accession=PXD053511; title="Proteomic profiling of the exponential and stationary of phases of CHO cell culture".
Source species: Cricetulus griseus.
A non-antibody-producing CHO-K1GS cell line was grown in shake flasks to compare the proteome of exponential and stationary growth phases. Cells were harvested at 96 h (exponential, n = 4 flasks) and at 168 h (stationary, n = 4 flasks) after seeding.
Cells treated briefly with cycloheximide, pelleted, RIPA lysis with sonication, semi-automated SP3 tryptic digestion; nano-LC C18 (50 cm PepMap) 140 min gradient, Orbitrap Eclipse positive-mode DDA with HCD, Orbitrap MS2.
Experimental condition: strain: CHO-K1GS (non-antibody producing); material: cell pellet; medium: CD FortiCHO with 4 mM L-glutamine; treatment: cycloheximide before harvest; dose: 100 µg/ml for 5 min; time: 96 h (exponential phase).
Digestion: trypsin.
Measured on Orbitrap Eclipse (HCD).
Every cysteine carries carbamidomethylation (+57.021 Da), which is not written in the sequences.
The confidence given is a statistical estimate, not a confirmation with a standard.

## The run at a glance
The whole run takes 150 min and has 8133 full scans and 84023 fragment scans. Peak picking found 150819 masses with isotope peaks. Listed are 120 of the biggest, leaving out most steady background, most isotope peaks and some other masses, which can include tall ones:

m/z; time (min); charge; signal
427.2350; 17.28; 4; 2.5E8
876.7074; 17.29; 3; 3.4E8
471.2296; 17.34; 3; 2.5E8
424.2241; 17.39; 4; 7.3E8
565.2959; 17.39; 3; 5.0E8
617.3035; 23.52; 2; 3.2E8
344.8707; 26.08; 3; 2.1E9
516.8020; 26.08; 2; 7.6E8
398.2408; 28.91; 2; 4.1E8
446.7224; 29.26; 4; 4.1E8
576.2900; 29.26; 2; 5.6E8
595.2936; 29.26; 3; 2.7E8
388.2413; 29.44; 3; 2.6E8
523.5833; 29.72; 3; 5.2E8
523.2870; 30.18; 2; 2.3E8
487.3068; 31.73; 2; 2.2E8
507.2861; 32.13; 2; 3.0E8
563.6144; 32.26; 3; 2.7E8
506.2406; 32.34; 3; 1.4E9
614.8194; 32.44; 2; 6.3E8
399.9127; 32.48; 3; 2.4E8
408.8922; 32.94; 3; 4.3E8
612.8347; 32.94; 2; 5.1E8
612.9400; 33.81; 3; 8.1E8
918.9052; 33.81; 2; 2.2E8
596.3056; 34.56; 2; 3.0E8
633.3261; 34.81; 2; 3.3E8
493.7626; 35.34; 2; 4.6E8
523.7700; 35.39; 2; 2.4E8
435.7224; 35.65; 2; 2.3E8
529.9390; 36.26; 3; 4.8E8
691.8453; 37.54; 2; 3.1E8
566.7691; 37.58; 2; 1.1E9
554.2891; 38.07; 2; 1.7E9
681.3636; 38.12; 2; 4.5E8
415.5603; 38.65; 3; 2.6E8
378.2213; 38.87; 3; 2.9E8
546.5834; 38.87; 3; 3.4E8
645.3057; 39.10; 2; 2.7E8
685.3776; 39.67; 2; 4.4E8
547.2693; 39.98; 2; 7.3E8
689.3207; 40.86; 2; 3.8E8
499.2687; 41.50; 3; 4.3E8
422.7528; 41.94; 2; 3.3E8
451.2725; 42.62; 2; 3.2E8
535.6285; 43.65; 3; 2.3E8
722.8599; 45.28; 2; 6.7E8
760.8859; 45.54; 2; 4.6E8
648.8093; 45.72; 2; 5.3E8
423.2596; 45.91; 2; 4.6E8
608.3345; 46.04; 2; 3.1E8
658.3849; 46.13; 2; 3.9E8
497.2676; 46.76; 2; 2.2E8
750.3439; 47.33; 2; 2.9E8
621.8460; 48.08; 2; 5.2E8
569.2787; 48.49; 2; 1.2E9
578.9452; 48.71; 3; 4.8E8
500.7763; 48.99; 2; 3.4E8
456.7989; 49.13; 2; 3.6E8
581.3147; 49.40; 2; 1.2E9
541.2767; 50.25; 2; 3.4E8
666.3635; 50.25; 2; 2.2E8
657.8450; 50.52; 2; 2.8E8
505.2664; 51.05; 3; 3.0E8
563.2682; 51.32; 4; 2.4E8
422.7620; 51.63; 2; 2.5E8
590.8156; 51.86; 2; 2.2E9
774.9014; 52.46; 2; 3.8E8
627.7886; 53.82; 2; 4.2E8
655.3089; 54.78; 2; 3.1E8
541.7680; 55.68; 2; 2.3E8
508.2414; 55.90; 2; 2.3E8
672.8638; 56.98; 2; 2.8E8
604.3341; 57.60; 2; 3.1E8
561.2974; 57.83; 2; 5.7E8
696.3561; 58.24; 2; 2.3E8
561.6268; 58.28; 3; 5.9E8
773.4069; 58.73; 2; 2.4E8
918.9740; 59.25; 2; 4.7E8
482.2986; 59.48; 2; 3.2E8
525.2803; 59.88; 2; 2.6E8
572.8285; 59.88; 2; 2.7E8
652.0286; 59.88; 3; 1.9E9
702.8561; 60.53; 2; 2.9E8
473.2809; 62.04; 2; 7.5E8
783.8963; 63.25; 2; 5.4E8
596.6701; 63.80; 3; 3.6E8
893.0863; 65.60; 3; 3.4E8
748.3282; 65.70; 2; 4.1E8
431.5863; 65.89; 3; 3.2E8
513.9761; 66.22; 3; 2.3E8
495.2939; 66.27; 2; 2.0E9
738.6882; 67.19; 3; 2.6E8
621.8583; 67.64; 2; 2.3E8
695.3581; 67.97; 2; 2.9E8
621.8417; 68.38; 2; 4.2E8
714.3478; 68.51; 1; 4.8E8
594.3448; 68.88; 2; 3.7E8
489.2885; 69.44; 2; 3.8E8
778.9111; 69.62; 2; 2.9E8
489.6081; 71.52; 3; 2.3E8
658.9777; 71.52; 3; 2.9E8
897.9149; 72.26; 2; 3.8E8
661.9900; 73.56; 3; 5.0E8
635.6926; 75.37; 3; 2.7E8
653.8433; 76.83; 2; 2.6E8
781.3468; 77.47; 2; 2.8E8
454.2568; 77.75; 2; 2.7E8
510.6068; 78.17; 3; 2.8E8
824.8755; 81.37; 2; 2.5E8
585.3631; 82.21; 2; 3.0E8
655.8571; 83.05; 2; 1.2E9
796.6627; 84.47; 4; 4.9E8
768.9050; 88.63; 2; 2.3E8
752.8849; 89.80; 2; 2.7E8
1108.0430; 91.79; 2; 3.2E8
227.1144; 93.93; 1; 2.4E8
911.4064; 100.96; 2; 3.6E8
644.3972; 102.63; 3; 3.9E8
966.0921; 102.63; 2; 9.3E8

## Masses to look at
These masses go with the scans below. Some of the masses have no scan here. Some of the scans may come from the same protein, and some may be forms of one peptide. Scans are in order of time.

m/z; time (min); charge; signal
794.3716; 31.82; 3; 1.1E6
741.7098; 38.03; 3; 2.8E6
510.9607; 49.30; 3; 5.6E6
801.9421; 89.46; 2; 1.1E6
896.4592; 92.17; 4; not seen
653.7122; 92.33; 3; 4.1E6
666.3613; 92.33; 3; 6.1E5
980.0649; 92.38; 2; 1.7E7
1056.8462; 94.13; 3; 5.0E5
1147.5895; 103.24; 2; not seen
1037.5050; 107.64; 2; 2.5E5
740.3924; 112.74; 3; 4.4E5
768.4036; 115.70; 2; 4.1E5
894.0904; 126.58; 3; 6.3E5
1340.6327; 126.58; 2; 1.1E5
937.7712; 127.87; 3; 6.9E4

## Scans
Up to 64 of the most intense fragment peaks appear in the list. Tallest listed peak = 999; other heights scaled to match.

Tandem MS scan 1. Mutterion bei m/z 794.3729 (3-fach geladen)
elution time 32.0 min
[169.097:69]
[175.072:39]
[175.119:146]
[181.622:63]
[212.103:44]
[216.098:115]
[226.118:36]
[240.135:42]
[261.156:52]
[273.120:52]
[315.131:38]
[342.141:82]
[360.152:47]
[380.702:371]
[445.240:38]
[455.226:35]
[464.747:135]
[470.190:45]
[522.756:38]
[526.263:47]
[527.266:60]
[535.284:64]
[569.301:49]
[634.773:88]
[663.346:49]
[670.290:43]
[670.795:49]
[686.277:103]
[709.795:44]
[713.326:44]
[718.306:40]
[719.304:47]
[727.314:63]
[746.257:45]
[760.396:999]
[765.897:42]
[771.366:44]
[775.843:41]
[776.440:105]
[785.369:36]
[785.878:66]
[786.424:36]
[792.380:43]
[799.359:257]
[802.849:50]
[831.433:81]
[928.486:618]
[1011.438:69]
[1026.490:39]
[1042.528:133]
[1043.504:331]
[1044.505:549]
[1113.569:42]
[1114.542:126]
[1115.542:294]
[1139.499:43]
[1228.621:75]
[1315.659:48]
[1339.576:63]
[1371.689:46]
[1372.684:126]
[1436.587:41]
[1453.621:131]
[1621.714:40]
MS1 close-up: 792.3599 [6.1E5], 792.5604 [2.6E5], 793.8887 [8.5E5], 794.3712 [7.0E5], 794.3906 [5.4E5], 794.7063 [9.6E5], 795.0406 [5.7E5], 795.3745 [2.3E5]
Top hit: SSSSEAHIPDQEANPAPQTSATR
Posterior probability: 99%
Source protein: Histone-lysine N-methyltransferase 2A (H671_4g12979, A0A061I640)
Matched peaks:
ion	m/z
y1	175.119
y5	535.284
y6	663.346
y7	760.396
y7 2+	380.702
y8	831.433
y9	928.486
y9 2+	464.747
y10	1042.528
y11	1113.569
b2	175.072
b7	686.277
b8	799.359
b10	1011.438
b11	1139.499
b12 2+	634.773
b13	1339.576
b13 2+	670.290
b14	1453.621
b14 2+	727.314
b15 2+	775.843
b16	1621.714
b14-NH3	1436.587
b14-H2O 2+	718.306
b16-NH3 2+	802.849
a8	771.366
PA internal	169.097
NP internal	212.103
PQ internal	226.118
EAN internal	315.131
PDQE internal	470.190
b13 2+ isotope	670.795
Probably co-isolated: SQGSIAPEEEQVANK [z=2] - b2 216.098, y2 261.156, b3 273.120, b4 360.152, y9 1043.504, y10 1114.542

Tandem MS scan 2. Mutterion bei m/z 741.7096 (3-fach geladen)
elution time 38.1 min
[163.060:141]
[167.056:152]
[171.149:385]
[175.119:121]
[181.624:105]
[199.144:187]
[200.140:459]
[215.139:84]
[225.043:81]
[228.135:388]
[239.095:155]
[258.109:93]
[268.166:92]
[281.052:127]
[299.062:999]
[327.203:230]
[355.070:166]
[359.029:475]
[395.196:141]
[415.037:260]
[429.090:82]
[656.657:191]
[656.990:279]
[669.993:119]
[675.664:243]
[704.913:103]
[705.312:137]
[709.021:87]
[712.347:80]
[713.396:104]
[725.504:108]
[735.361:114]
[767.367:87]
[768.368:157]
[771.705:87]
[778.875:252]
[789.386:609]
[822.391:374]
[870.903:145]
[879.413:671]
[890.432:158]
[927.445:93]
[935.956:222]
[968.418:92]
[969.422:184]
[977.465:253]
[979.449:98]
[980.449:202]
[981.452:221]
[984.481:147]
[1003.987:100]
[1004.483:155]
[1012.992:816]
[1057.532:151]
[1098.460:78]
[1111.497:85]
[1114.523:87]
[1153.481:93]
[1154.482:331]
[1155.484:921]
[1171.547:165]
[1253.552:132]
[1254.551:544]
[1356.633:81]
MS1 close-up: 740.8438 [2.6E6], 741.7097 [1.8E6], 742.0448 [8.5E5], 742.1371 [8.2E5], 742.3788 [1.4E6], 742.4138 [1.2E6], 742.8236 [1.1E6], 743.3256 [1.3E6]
Top hit: VVGPLNSSANLGHSTPASSGSQR
Posterior probability: 99%
Source protein: Histone-lysine N-methyltransferase 2A (H671_4g12979, A0A061I640)
Matched peaks:
ion	m/z
y1	175.119
y8	789.386
y8 2+	395.196
y9	890.432
y10	977.465
y11	1114.523
y12	1171.547
y15 2+	735.361
y16 2+	778.875
y17 2+	822.391
y18 2+	879.413
y19 2+	935.956
y20 2+	984.481
y20 3+	656.657
y21 2+	1012.992
y21 3+	675.664
b2	199.144
y18-NH3 2+	870.903
y19-NH3 2+	927.445
y21-H2O 2+	1003.987
y21-NH3 2+	1004.483
a2	171.149
GPL internal	268.166
y20 3+ isotope	656.990

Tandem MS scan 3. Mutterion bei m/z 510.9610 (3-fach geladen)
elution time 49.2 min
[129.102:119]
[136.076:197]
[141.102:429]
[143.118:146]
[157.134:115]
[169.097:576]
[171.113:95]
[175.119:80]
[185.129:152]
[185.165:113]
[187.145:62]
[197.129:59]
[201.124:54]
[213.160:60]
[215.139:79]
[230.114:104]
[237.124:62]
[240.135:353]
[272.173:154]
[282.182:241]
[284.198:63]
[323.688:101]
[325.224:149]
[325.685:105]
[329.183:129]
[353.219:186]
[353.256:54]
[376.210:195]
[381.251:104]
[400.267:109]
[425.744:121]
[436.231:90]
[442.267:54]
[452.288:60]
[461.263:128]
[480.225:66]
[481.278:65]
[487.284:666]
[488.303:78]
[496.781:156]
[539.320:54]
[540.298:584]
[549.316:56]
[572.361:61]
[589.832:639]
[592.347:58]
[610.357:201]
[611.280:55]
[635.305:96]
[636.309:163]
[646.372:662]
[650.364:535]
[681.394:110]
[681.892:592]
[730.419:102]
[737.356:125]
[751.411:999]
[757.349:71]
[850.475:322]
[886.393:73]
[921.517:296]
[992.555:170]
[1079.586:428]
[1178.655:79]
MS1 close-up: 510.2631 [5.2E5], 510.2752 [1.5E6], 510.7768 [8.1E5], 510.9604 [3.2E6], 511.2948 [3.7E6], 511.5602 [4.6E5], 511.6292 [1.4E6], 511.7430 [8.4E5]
Top hit: APALVSAAVTYSKPR
Posterior probability: 99%
Source protein: a variant or close relative of Histone-lysine N-methyltransferase 2A (H671_4g12979, A0A061I640)
Matched peaks:
ion	m/z
y1	175.119
y2	272.173
y3	400.267
y5	650.364
y5 2+	325.685
y6	751.411
y6 2+	376.210
y7	850.475
y7 2+	425.744
y8	921.517
y8 2+	461.263
y9	992.555
y9 2+	496.781
y10	1079.586
y10 2+	540.298
y11	1178.655
y11 2+	589.832
y12 2+	646.372
y13 2+	681.892
y14 2+	730.419
y14 3+	487.284
b2	169.097
b3	240.135
b4	353.219
b5	452.288
b6	539.320
b7	610.357
b8	681.394
b7-H2O	592.347
a2	141.102
a4	325.224
AV-CO internal	143.118
AL-CO internal	157.134
AV internal	171.113
AL internal	185.129
LV-CO internal	185.165
VT internal	201.124
LV internal	213.160
SAA internal	230.114
PAL internal	282.182
ALV internal	284.198
VSAA internal	329.183
PALV internal	381.251
immonium Y	136.076
Probably co-isolated: QDRDLEEPINFR [z=3] - y3 436.231, y4 549.316, b6 757.349, b7 886.393

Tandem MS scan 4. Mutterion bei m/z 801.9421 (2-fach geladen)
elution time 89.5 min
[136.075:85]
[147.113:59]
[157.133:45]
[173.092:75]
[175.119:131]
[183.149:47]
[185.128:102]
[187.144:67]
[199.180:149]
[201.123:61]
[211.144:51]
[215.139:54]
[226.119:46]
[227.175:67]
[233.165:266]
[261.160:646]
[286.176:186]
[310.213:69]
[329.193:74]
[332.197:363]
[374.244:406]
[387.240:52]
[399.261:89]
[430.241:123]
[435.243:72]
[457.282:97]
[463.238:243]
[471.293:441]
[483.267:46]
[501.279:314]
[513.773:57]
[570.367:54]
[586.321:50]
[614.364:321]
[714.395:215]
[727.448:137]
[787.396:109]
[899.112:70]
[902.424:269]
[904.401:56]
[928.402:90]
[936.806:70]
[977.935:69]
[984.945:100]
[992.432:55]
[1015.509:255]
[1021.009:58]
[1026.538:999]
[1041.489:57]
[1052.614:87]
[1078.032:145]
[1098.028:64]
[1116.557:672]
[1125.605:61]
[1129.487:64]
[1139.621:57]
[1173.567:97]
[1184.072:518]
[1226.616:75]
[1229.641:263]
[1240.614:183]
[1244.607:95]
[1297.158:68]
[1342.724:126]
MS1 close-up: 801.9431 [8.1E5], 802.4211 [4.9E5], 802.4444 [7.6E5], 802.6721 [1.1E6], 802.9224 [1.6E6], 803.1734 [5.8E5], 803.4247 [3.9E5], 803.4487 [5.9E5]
Top hit: IFLITLDNSDPNLK
Posterior probability: 99%
Source protein: Histone-lysine N-methyltransferase 2A (H671_4g12979, A0A061I640)
Matched peaks:
ion	m/z
y1	147.113
y4	471.293
y5	586.321
y7	787.396
y8	902.424
y9	1015.509
y10	1116.557
y12	1342.724
b2	261.160
b3	374.244
b11	1229.641
b5-H2O	570.367
a2	233.165
Probably co-isolated: TALILGGDKMEDQFAALHENPDIIIATPGR [z=4] - b2 173.092, y1 175.119, b3 286.176, y3 329.193, b4 399.261, y4 430.241, y5 501.279, y6 614.364, y7 727.448, y10 1052.614

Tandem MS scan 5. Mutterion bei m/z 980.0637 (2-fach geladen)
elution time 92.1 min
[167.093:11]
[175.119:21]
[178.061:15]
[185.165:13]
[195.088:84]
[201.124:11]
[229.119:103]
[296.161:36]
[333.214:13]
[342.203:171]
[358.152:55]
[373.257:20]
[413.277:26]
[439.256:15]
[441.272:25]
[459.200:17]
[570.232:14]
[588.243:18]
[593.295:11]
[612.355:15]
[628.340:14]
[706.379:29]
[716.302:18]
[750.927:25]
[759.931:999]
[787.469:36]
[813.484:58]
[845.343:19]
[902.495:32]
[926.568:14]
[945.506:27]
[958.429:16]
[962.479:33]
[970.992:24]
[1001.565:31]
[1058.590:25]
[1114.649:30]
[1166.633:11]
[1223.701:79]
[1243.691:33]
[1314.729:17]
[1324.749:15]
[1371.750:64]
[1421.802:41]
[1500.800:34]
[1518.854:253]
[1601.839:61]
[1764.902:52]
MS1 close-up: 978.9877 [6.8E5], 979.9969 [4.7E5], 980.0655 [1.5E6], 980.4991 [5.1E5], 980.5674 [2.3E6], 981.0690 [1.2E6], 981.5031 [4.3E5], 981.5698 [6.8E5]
Top hit: VELVPPTPAEIPAAIQSVK
Posterior probability: 99%
Source protein: Histone-lysine N-methyltransferase 2A (H671_4g12979, A0A061I640)
Matched peaks:
ion	m/z
y3	333.214
y8	813.484
y9	926.568
y12	1223.701
y12 2+	612.355
y13	1324.749
y14	1421.802
y15	1518.854
y15 2+	759.931
b2	229.119
b3	342.203
b4	441.272
b12	1243.691
b13	1314.729
y15-H2O 2+	750.927
a2	201.124
a4	413.277
PPT internal	296.161
ELVP internal	439.256
PPTPAE internal	593.295
Probably co-isolated: GHYTEGAELVDSVLDVVR [z=2] - y1 175.119, b2 195.088, b3 358.152, y3 373.257, b4 459.200, b5 588.243, b7 716.302, y7 787.469, b8 845.343, y8 902.495, b9 958.429, y9 1001.565, y10 1114.649, y13 1371.750, y14 1500.800, y15 1601.839, y16 1764.902

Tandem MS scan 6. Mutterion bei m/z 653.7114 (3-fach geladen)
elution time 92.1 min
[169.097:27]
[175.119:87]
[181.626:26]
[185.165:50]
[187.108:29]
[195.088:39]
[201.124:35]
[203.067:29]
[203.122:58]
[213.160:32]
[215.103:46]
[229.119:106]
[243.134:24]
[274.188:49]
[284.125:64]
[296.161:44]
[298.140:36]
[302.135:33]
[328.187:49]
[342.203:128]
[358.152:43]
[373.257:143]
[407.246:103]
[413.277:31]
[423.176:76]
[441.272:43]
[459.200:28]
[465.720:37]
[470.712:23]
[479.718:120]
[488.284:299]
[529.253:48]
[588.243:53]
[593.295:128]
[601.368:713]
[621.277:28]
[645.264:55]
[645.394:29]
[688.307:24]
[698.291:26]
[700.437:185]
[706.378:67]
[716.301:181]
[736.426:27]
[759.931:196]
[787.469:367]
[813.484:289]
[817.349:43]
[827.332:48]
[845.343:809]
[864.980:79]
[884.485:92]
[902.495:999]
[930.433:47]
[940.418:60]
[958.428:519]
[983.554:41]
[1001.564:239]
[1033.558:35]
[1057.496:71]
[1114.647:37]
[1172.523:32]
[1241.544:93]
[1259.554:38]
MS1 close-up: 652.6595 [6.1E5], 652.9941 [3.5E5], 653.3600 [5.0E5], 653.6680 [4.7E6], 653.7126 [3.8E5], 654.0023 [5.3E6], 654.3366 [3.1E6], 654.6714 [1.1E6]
The same neutral mass as scan 5, in a different charge state and at about the same time. The peaks in common include scan 5's b2, b3, b4, y8 and y15 2+.
Top hit: VELVPPTPAEIPAAIQSVK
Posterior probability: 90%
Source protein: Histone-lysine N-methyltransferase 2A (H671_4g12979, A0A061I640)
Matched peaks:
ion	m/z
y6	645.394
y8	813.484
y8 2+	407.246
y15 2+	759.931
b2	229.119
b3	342.203
b4	441.272
b7	736.426
b10	1033.558
a2	201.124
a4	413.277
Probably co-isolated: GHYTEGAELVDSVLDVVR [z=3] - y1 175.119, b2 195.088, y2 274.188, b3 358.152, y3 373.257, b4 459.200, y4 488.284, b5 588.243, y5 601.368, b6 645.264, y6 700.437, b7 716.301, y7 787.469, b8 845.343, y8 902.495, b9 958.428, y9 1001.564, b10 1057.496, y10 1114.647, b11 1172.523, b12 1259.554

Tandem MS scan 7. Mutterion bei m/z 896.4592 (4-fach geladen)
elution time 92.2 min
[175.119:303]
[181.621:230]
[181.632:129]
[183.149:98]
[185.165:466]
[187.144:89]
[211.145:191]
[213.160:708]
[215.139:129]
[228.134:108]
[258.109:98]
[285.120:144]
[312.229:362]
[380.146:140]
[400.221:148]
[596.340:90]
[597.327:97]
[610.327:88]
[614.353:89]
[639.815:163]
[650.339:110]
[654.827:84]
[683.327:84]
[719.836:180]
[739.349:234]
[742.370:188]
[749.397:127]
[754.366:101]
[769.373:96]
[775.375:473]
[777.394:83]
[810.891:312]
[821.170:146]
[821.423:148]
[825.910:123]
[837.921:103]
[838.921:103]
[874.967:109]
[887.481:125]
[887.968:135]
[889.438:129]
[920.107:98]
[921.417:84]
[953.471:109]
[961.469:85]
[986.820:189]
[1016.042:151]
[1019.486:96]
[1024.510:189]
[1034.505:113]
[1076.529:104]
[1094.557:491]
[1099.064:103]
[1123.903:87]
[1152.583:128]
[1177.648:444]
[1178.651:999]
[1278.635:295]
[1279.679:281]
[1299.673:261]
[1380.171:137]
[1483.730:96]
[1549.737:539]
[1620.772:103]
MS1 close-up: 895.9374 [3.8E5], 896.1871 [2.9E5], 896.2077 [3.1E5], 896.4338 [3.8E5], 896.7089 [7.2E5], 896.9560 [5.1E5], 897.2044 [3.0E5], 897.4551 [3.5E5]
Top hit: no confident match

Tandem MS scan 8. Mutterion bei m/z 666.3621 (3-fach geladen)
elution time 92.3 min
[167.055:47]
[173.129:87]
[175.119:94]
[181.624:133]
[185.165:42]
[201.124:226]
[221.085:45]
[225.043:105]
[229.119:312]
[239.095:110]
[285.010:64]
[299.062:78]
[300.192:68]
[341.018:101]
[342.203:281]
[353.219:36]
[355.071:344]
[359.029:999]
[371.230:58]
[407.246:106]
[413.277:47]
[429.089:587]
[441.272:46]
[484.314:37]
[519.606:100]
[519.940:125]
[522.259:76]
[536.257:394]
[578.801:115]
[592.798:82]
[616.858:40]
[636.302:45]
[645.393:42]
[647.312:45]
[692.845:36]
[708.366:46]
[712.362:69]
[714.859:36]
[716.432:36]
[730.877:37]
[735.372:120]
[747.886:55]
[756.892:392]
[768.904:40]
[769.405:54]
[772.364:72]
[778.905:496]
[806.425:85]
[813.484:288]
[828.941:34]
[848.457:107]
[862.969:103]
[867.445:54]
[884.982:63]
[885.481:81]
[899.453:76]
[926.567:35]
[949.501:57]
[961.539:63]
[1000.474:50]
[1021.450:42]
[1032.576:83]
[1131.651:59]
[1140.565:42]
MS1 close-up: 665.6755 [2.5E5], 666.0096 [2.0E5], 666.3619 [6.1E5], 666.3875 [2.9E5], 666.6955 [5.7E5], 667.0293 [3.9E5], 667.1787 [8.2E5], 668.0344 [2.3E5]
Top hit: VELVPPTPAEIPAAIQSVK plus a calcium ion in place of two protons (+37.947 Da), site not determined
Posterior probability: 40%
Could also be: something else [60%]
Source protein: Histone-lysine N-methyltransferase 2A (H671_4g12979, A0A061I640), if the peptide is right
Matched peaks:
ion	m/z
y6	645.393
y7	716.432
y8	813.484
y8 2+	407.246
y9	926.567
y15 2+	778.905
y17 2+	884.982
y18 2+	949.501
b2	229.119
b3	342.203
b4	441.272
a2	201.124
a4	413.277
IPAA internal	353.219
y17 2+ isotope	885.481

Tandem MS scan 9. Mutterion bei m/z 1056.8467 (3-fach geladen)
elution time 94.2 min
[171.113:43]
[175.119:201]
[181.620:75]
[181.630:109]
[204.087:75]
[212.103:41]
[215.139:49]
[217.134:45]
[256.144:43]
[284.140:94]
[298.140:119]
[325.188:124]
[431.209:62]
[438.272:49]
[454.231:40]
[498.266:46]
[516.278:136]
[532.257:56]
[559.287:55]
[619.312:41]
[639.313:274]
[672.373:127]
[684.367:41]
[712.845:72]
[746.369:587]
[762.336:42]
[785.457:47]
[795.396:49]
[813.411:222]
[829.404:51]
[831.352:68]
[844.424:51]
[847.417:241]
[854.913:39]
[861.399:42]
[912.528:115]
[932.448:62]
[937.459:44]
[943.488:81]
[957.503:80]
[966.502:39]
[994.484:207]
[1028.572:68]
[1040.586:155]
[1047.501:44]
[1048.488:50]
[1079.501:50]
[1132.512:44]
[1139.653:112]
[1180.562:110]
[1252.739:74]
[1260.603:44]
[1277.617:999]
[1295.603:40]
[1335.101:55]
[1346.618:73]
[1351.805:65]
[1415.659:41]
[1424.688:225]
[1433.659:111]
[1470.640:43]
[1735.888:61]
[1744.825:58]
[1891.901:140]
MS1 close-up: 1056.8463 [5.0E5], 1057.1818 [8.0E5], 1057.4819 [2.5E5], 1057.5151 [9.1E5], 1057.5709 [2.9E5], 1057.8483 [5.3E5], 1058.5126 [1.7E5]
Top hit: KQTSAPAEPFSSDSPTLFPWFTPGSQTEK
Posterior probability: 90%
Source protein: Histone-lysine N-methyltransferase 2A (H671_4g12979, A0A061I640)
Matched peaks:
ion	m/z
y7	746.369
y8	847.417
y9	994.484
y10	1180.562
y11	1277.617
y11 2+	639.313
y12	1424.688
y12 2+	712.845
b5	516.278
b7	684.367
b8	813.411
b13	1346.618
b14	1433.659
b17	1744.825
b18	1891.901
b23 2+	1260.603
y8-H2O	829.404
y19-H2O 2+	1047.501
b5-H2O	498.266
b8-H2O	795.396
b14-H2O	1415.659
b18-H2O 2+	937.459
b20-NH3 2+	1079.501
TL internal	215.139
PW-CO internal	256.144
PW internal	284.140
PAE internal	298.140
FPW internal	431.209
PWFT internal	532.257

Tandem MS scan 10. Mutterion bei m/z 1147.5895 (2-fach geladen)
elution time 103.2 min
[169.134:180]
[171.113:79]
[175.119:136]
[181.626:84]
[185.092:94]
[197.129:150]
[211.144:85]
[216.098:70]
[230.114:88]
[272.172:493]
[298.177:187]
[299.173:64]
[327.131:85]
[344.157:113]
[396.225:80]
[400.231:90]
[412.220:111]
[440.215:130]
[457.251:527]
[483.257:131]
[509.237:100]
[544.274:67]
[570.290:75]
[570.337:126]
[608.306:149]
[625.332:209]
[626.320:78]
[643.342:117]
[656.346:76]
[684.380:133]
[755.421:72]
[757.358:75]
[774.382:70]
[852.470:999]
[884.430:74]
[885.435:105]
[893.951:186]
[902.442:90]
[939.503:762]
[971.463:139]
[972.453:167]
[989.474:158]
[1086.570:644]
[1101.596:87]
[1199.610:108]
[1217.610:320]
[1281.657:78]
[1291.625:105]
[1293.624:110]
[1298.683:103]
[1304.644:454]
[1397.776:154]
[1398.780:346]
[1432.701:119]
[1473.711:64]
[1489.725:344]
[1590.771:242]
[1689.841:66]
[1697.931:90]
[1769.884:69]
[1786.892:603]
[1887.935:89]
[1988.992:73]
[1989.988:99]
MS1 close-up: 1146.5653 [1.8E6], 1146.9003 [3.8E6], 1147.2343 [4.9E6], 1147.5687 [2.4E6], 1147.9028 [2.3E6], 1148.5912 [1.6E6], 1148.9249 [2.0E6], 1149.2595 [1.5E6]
Top hit: no peptide assigned
Some peaks fit a peptide that may have been co-isolated: QTNISVMQSPLVGVTTPVTGQSMFSPANIGQPR [z=3] - y1 175.119, b2 230.114, y2 272.172, b3 344.157, y3 400.231, y4 457.251, b5 544.274, y5 570.337, b6 643.342, y6 684.380, y7 755.421, b7 774.382, y8 852.470, b8 902.442, y9 939.503, b9 989.474, y10 1086.570, b11 1199.610, y11 1217.610, b12 1298.683, y12 1304.644, y13 1432.701, y14 1489.725, y15 1590.771, y16 1689.841, y17 1786.892, y18 1887.935, y19 1988.992

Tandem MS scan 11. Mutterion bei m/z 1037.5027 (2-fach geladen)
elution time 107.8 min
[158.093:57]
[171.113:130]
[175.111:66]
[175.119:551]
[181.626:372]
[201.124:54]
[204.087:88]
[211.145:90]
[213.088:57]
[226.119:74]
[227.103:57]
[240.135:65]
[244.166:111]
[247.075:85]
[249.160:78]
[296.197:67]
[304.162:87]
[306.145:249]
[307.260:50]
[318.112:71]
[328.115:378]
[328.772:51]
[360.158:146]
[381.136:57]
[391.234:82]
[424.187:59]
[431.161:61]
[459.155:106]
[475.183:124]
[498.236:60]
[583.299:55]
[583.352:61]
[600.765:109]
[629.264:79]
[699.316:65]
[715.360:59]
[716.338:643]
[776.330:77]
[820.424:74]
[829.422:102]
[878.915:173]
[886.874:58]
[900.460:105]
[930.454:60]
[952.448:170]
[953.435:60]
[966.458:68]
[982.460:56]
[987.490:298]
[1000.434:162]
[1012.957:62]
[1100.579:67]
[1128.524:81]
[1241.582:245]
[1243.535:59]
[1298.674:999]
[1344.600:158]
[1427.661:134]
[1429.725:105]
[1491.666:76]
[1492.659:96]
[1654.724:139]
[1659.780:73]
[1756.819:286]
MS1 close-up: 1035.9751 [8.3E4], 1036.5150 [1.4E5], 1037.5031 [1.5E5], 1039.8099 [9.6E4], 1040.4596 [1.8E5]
Top hit: AVFPDDMPTLSALPWEER
Posterior probability: 99%
Source protein: Histone-lysine N-methyltransferase 2A (H671_4g12979, A0A061I640)
Matched peaks:
ion	m/z
y1	175.119
y2	304.162
y5	716.338
y6	829.422
y7	900.460
y8	987.490
y9	1100.579
y11	1298.674
y12	1429.725
y12 2+	715.360
y14	1659.780
y15	1756.819
y15 2+	878.915
y16 2+	952.448
b2	171.113
b7	776.330
y1-NH3	158.093
y5-NH3	699.316
LS internal	201.124
LP internal	211.145
PD internal	213.088
DM internal	247.075
PDD internal	328.115
FPD internal	360.158
PDDM internal	459.155
FPDD internal	475.183

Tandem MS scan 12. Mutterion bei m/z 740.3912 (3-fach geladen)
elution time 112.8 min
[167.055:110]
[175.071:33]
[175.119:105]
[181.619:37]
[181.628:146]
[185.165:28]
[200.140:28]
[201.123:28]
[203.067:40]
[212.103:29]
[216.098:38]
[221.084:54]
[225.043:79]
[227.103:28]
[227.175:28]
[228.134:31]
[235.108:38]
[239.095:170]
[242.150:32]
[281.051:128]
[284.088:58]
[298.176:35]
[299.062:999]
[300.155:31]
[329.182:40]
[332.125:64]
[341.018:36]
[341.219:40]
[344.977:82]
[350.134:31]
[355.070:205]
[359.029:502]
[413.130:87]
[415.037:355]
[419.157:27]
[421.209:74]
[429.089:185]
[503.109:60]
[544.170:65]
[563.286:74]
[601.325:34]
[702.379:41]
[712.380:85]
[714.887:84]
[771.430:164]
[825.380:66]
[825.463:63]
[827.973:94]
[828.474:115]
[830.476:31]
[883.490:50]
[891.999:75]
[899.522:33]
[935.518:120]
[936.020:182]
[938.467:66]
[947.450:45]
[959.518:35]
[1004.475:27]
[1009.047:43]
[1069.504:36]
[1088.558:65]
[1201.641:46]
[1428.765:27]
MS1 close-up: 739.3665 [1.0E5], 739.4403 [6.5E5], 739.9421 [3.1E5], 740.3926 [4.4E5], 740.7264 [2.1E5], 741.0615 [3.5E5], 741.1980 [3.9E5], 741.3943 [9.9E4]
Top hit: DSFSQLINLLEEKDLEAVR
Posterior probability: 99%
Source protein: ADP-ribosylation factor-like protein 15 (Arl15, A0A9J7J9R1)
Matched peaks:
ion	m/z
y1	175.119
y6	702.379
y7	830.476
y8	959.518
y9	1088.558
y10	1201.641
y10 2+	601.325
y12	1428.765
y12 2+	714.887
y13 2+	771.430
y14 2+	827.973
y15 2+	891.999
y16 2+	935.518
y17 2+	1009.047
b2	203.067
b3	350.134
y15-NH3 2+	883.490
b3-H2O	332.125
b4-H2O	419.157
a2	175.071
EAV internal	300.155
SQL internal	329.182
LIN internal	341.219
y14 2+ isotope	828.474
y16 2+ isotope	936.020

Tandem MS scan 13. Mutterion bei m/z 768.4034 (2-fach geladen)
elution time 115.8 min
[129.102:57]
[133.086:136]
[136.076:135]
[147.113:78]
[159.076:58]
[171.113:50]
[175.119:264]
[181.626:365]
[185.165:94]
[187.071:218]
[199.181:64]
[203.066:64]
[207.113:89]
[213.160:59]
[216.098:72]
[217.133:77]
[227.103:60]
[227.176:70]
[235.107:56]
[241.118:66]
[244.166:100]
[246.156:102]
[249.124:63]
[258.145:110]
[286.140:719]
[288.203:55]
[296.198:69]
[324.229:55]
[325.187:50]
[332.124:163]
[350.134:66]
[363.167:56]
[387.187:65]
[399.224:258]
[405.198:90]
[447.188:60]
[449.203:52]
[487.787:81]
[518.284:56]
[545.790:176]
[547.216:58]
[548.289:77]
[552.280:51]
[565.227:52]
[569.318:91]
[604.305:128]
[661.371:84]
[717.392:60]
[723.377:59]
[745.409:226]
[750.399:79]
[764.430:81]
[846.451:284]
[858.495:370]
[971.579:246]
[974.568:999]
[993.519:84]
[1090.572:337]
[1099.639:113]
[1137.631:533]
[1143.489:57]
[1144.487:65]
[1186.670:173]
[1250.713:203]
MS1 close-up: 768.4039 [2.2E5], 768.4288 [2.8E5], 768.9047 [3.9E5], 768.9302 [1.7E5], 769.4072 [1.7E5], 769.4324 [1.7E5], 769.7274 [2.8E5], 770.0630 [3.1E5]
Compared with scan 12, this peptide measures about 683.36 Da lighter. Shared peaks include that scan's b2 and b3. Shifted by that mass: scan 12's y7 to 147.113 (y1 here), y9 to 405.198 (y3 here), y10 to 518.284 (y4 here), y12 to 745.409 (y6 here).
Top hit: DSFSQLINLLEEK
Posterior probability: 99%
Source protein: ADP-ribosylation factor-like protein 15 (Arl15, A0A9J7J9R1)
Matched peaks:
ion	m/z
y1	147.113
y3	405.198
y4	518.284
y6	745.409
y7	858.495
y8	971.579
y9	1099.639
y10	1186.670
b2	203.066
b3	350.134
b5	565.227
y1-H2O	129.102
y2-H2O	258.145
y3-H2O	387.187
b3-H2O	332.124
b5-H2O	547.216
FSQ internal	363.167

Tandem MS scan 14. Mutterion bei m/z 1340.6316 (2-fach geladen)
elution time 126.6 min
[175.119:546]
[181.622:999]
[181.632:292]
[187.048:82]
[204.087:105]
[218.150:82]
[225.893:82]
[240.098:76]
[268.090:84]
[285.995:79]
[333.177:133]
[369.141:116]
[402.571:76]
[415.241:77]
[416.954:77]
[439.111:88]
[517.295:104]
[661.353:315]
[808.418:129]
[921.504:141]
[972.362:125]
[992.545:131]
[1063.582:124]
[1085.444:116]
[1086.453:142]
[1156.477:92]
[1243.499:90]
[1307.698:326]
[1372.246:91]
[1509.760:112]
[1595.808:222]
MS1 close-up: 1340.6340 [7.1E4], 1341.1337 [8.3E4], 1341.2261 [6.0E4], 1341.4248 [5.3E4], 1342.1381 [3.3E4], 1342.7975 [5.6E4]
Top hit: [+42.0106]-TDQENNNNISSNPFAALFGSLADAK
Posterior probability: 90%
Source protein: Histone-lysine N-methyltransferase 2A (H671_4g12979, A0A061I640)
Matched peaks:
ion	m/z
y2	218.150
y3	333.177
y5	517.295
y7	661.353
y8	808.418
y9	921.504
y10	992.545
y11	1063.582
y13	1307.698
y16	1595.808
b8	972.362
b9	1085.444
b3-H2O	369.141
b9 isotope	1086.453

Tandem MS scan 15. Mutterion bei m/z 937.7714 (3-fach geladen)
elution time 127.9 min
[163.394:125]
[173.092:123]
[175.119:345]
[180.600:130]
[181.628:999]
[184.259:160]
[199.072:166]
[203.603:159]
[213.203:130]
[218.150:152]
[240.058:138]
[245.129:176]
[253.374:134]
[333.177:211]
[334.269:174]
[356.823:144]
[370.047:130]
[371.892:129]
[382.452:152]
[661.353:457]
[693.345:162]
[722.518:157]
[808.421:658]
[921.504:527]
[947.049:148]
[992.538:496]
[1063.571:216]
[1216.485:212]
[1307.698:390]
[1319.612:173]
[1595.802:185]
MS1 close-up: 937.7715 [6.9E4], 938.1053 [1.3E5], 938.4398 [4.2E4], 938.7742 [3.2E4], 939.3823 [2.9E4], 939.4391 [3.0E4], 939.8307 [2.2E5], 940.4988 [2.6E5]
Compared with scan 14, the neutral mass is about 131.04 Da heavier. The peaks in common include that scan's y3, y7, y8, y9, y10, y11, y13 and y16. Shifted by that mass: that scan's b9 to 1216.485 (b10 here).
Top hit: [+42.0106]-MTDQENNNNISSNPFAALFGSLADAK
Posterior probability: 90%
Source protein: Histone-lysine N-methyltransferase 2A (H671_4g12979, A0A061I640)
Matched peaks:
ion	m/z
y2	218.150
y3	333.177
y7	661.353
y8	808.421
y9	921.504
y10	992.538
y11	1063.571
y13	1307.698
y16	1595.802
y25 2+	1319.612
b10	1216.485
PF internal	245.129

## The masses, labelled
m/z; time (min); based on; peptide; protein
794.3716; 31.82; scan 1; SSSSEAHIPDQEANPAPQTSATR; Histone-lysine N-methyltransferase 2A (A0A061I640)
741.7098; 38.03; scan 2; VVGPLNSSANLGHSTPASSGSQR; Histone-lysine N-methyltransferase 2A (A0A061I640)
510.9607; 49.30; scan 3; APALVSAAVTYSKPR; a variant or close relative of Histone-lysine N-methyltransferase 2A (A0A061I640)
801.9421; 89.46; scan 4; IFLITLDNSDPNLK; Histone-lysine N-methyltransferase 2A (A0A061I640)
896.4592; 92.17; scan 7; no label; -
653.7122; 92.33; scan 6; VELVPPTPAEIPAAIQSVK; Histone-lysine N-methyltransferase 2A (A0A061I640)
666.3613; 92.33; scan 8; VELVPPTPAEIPAAIQSVK with a calcium ion in place of two protons (+37.947 Da); the site is not settled (only a guess); Histone-lysine N-methyltransferase 2A (A0A061I640), if the peptide is right
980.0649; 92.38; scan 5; VELVPPTPAEIPAAIQSVK; Histone-lysine N-methyltransferase 2A (A0A061I640)
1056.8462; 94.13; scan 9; KQTSAPAEPFSSDSPTLFPWFTPGSQTEK; Histone-lysine N-methyltransferase 2A (A0A061I640)
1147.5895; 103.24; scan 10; no label; -
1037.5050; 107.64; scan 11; AVFPDDMPTLSALPWEER; Histone-lysine N-methyltransferase 2A (A0A061I640)
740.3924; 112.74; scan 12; DSFSQLINLLEEKDLEAVR; Arl15
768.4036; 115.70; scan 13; DSFSQLINLLEEK; Arl15
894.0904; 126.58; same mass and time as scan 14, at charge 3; [+42.0106]-TDQENNNNISSNPFAALFGSLADAK; Histone-lysine N-methyltransferase 2A (A0A061I640)
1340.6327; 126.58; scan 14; [+42.0106]-TDQENNNNISSNPFAALFGSLADAK; Histone-lysine N-methyltransferase 2A (A0A061I640)
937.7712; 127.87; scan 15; [+42.0106]-MTDQENNNNISSNPFAALFGSLADAK; Histone-lysine N-methyltransferase 2A (A0A061I640)

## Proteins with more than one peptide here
- Scans 1, 2, 3, 4, 5, 6, 9, 11, 14 and 15: 9 peptides of Histone-lysine N-methyltransferase 2A (H671_4g12979, A0A061I640) or of its close relatives. Scan 8 may belong here too.
- Scans 12 and 13: 2 peptides of ADP-ribosylation factor-like protein 15 (Arl15, A0A9J7J9R1). These scans cover residues 185-203 of its 204 residues.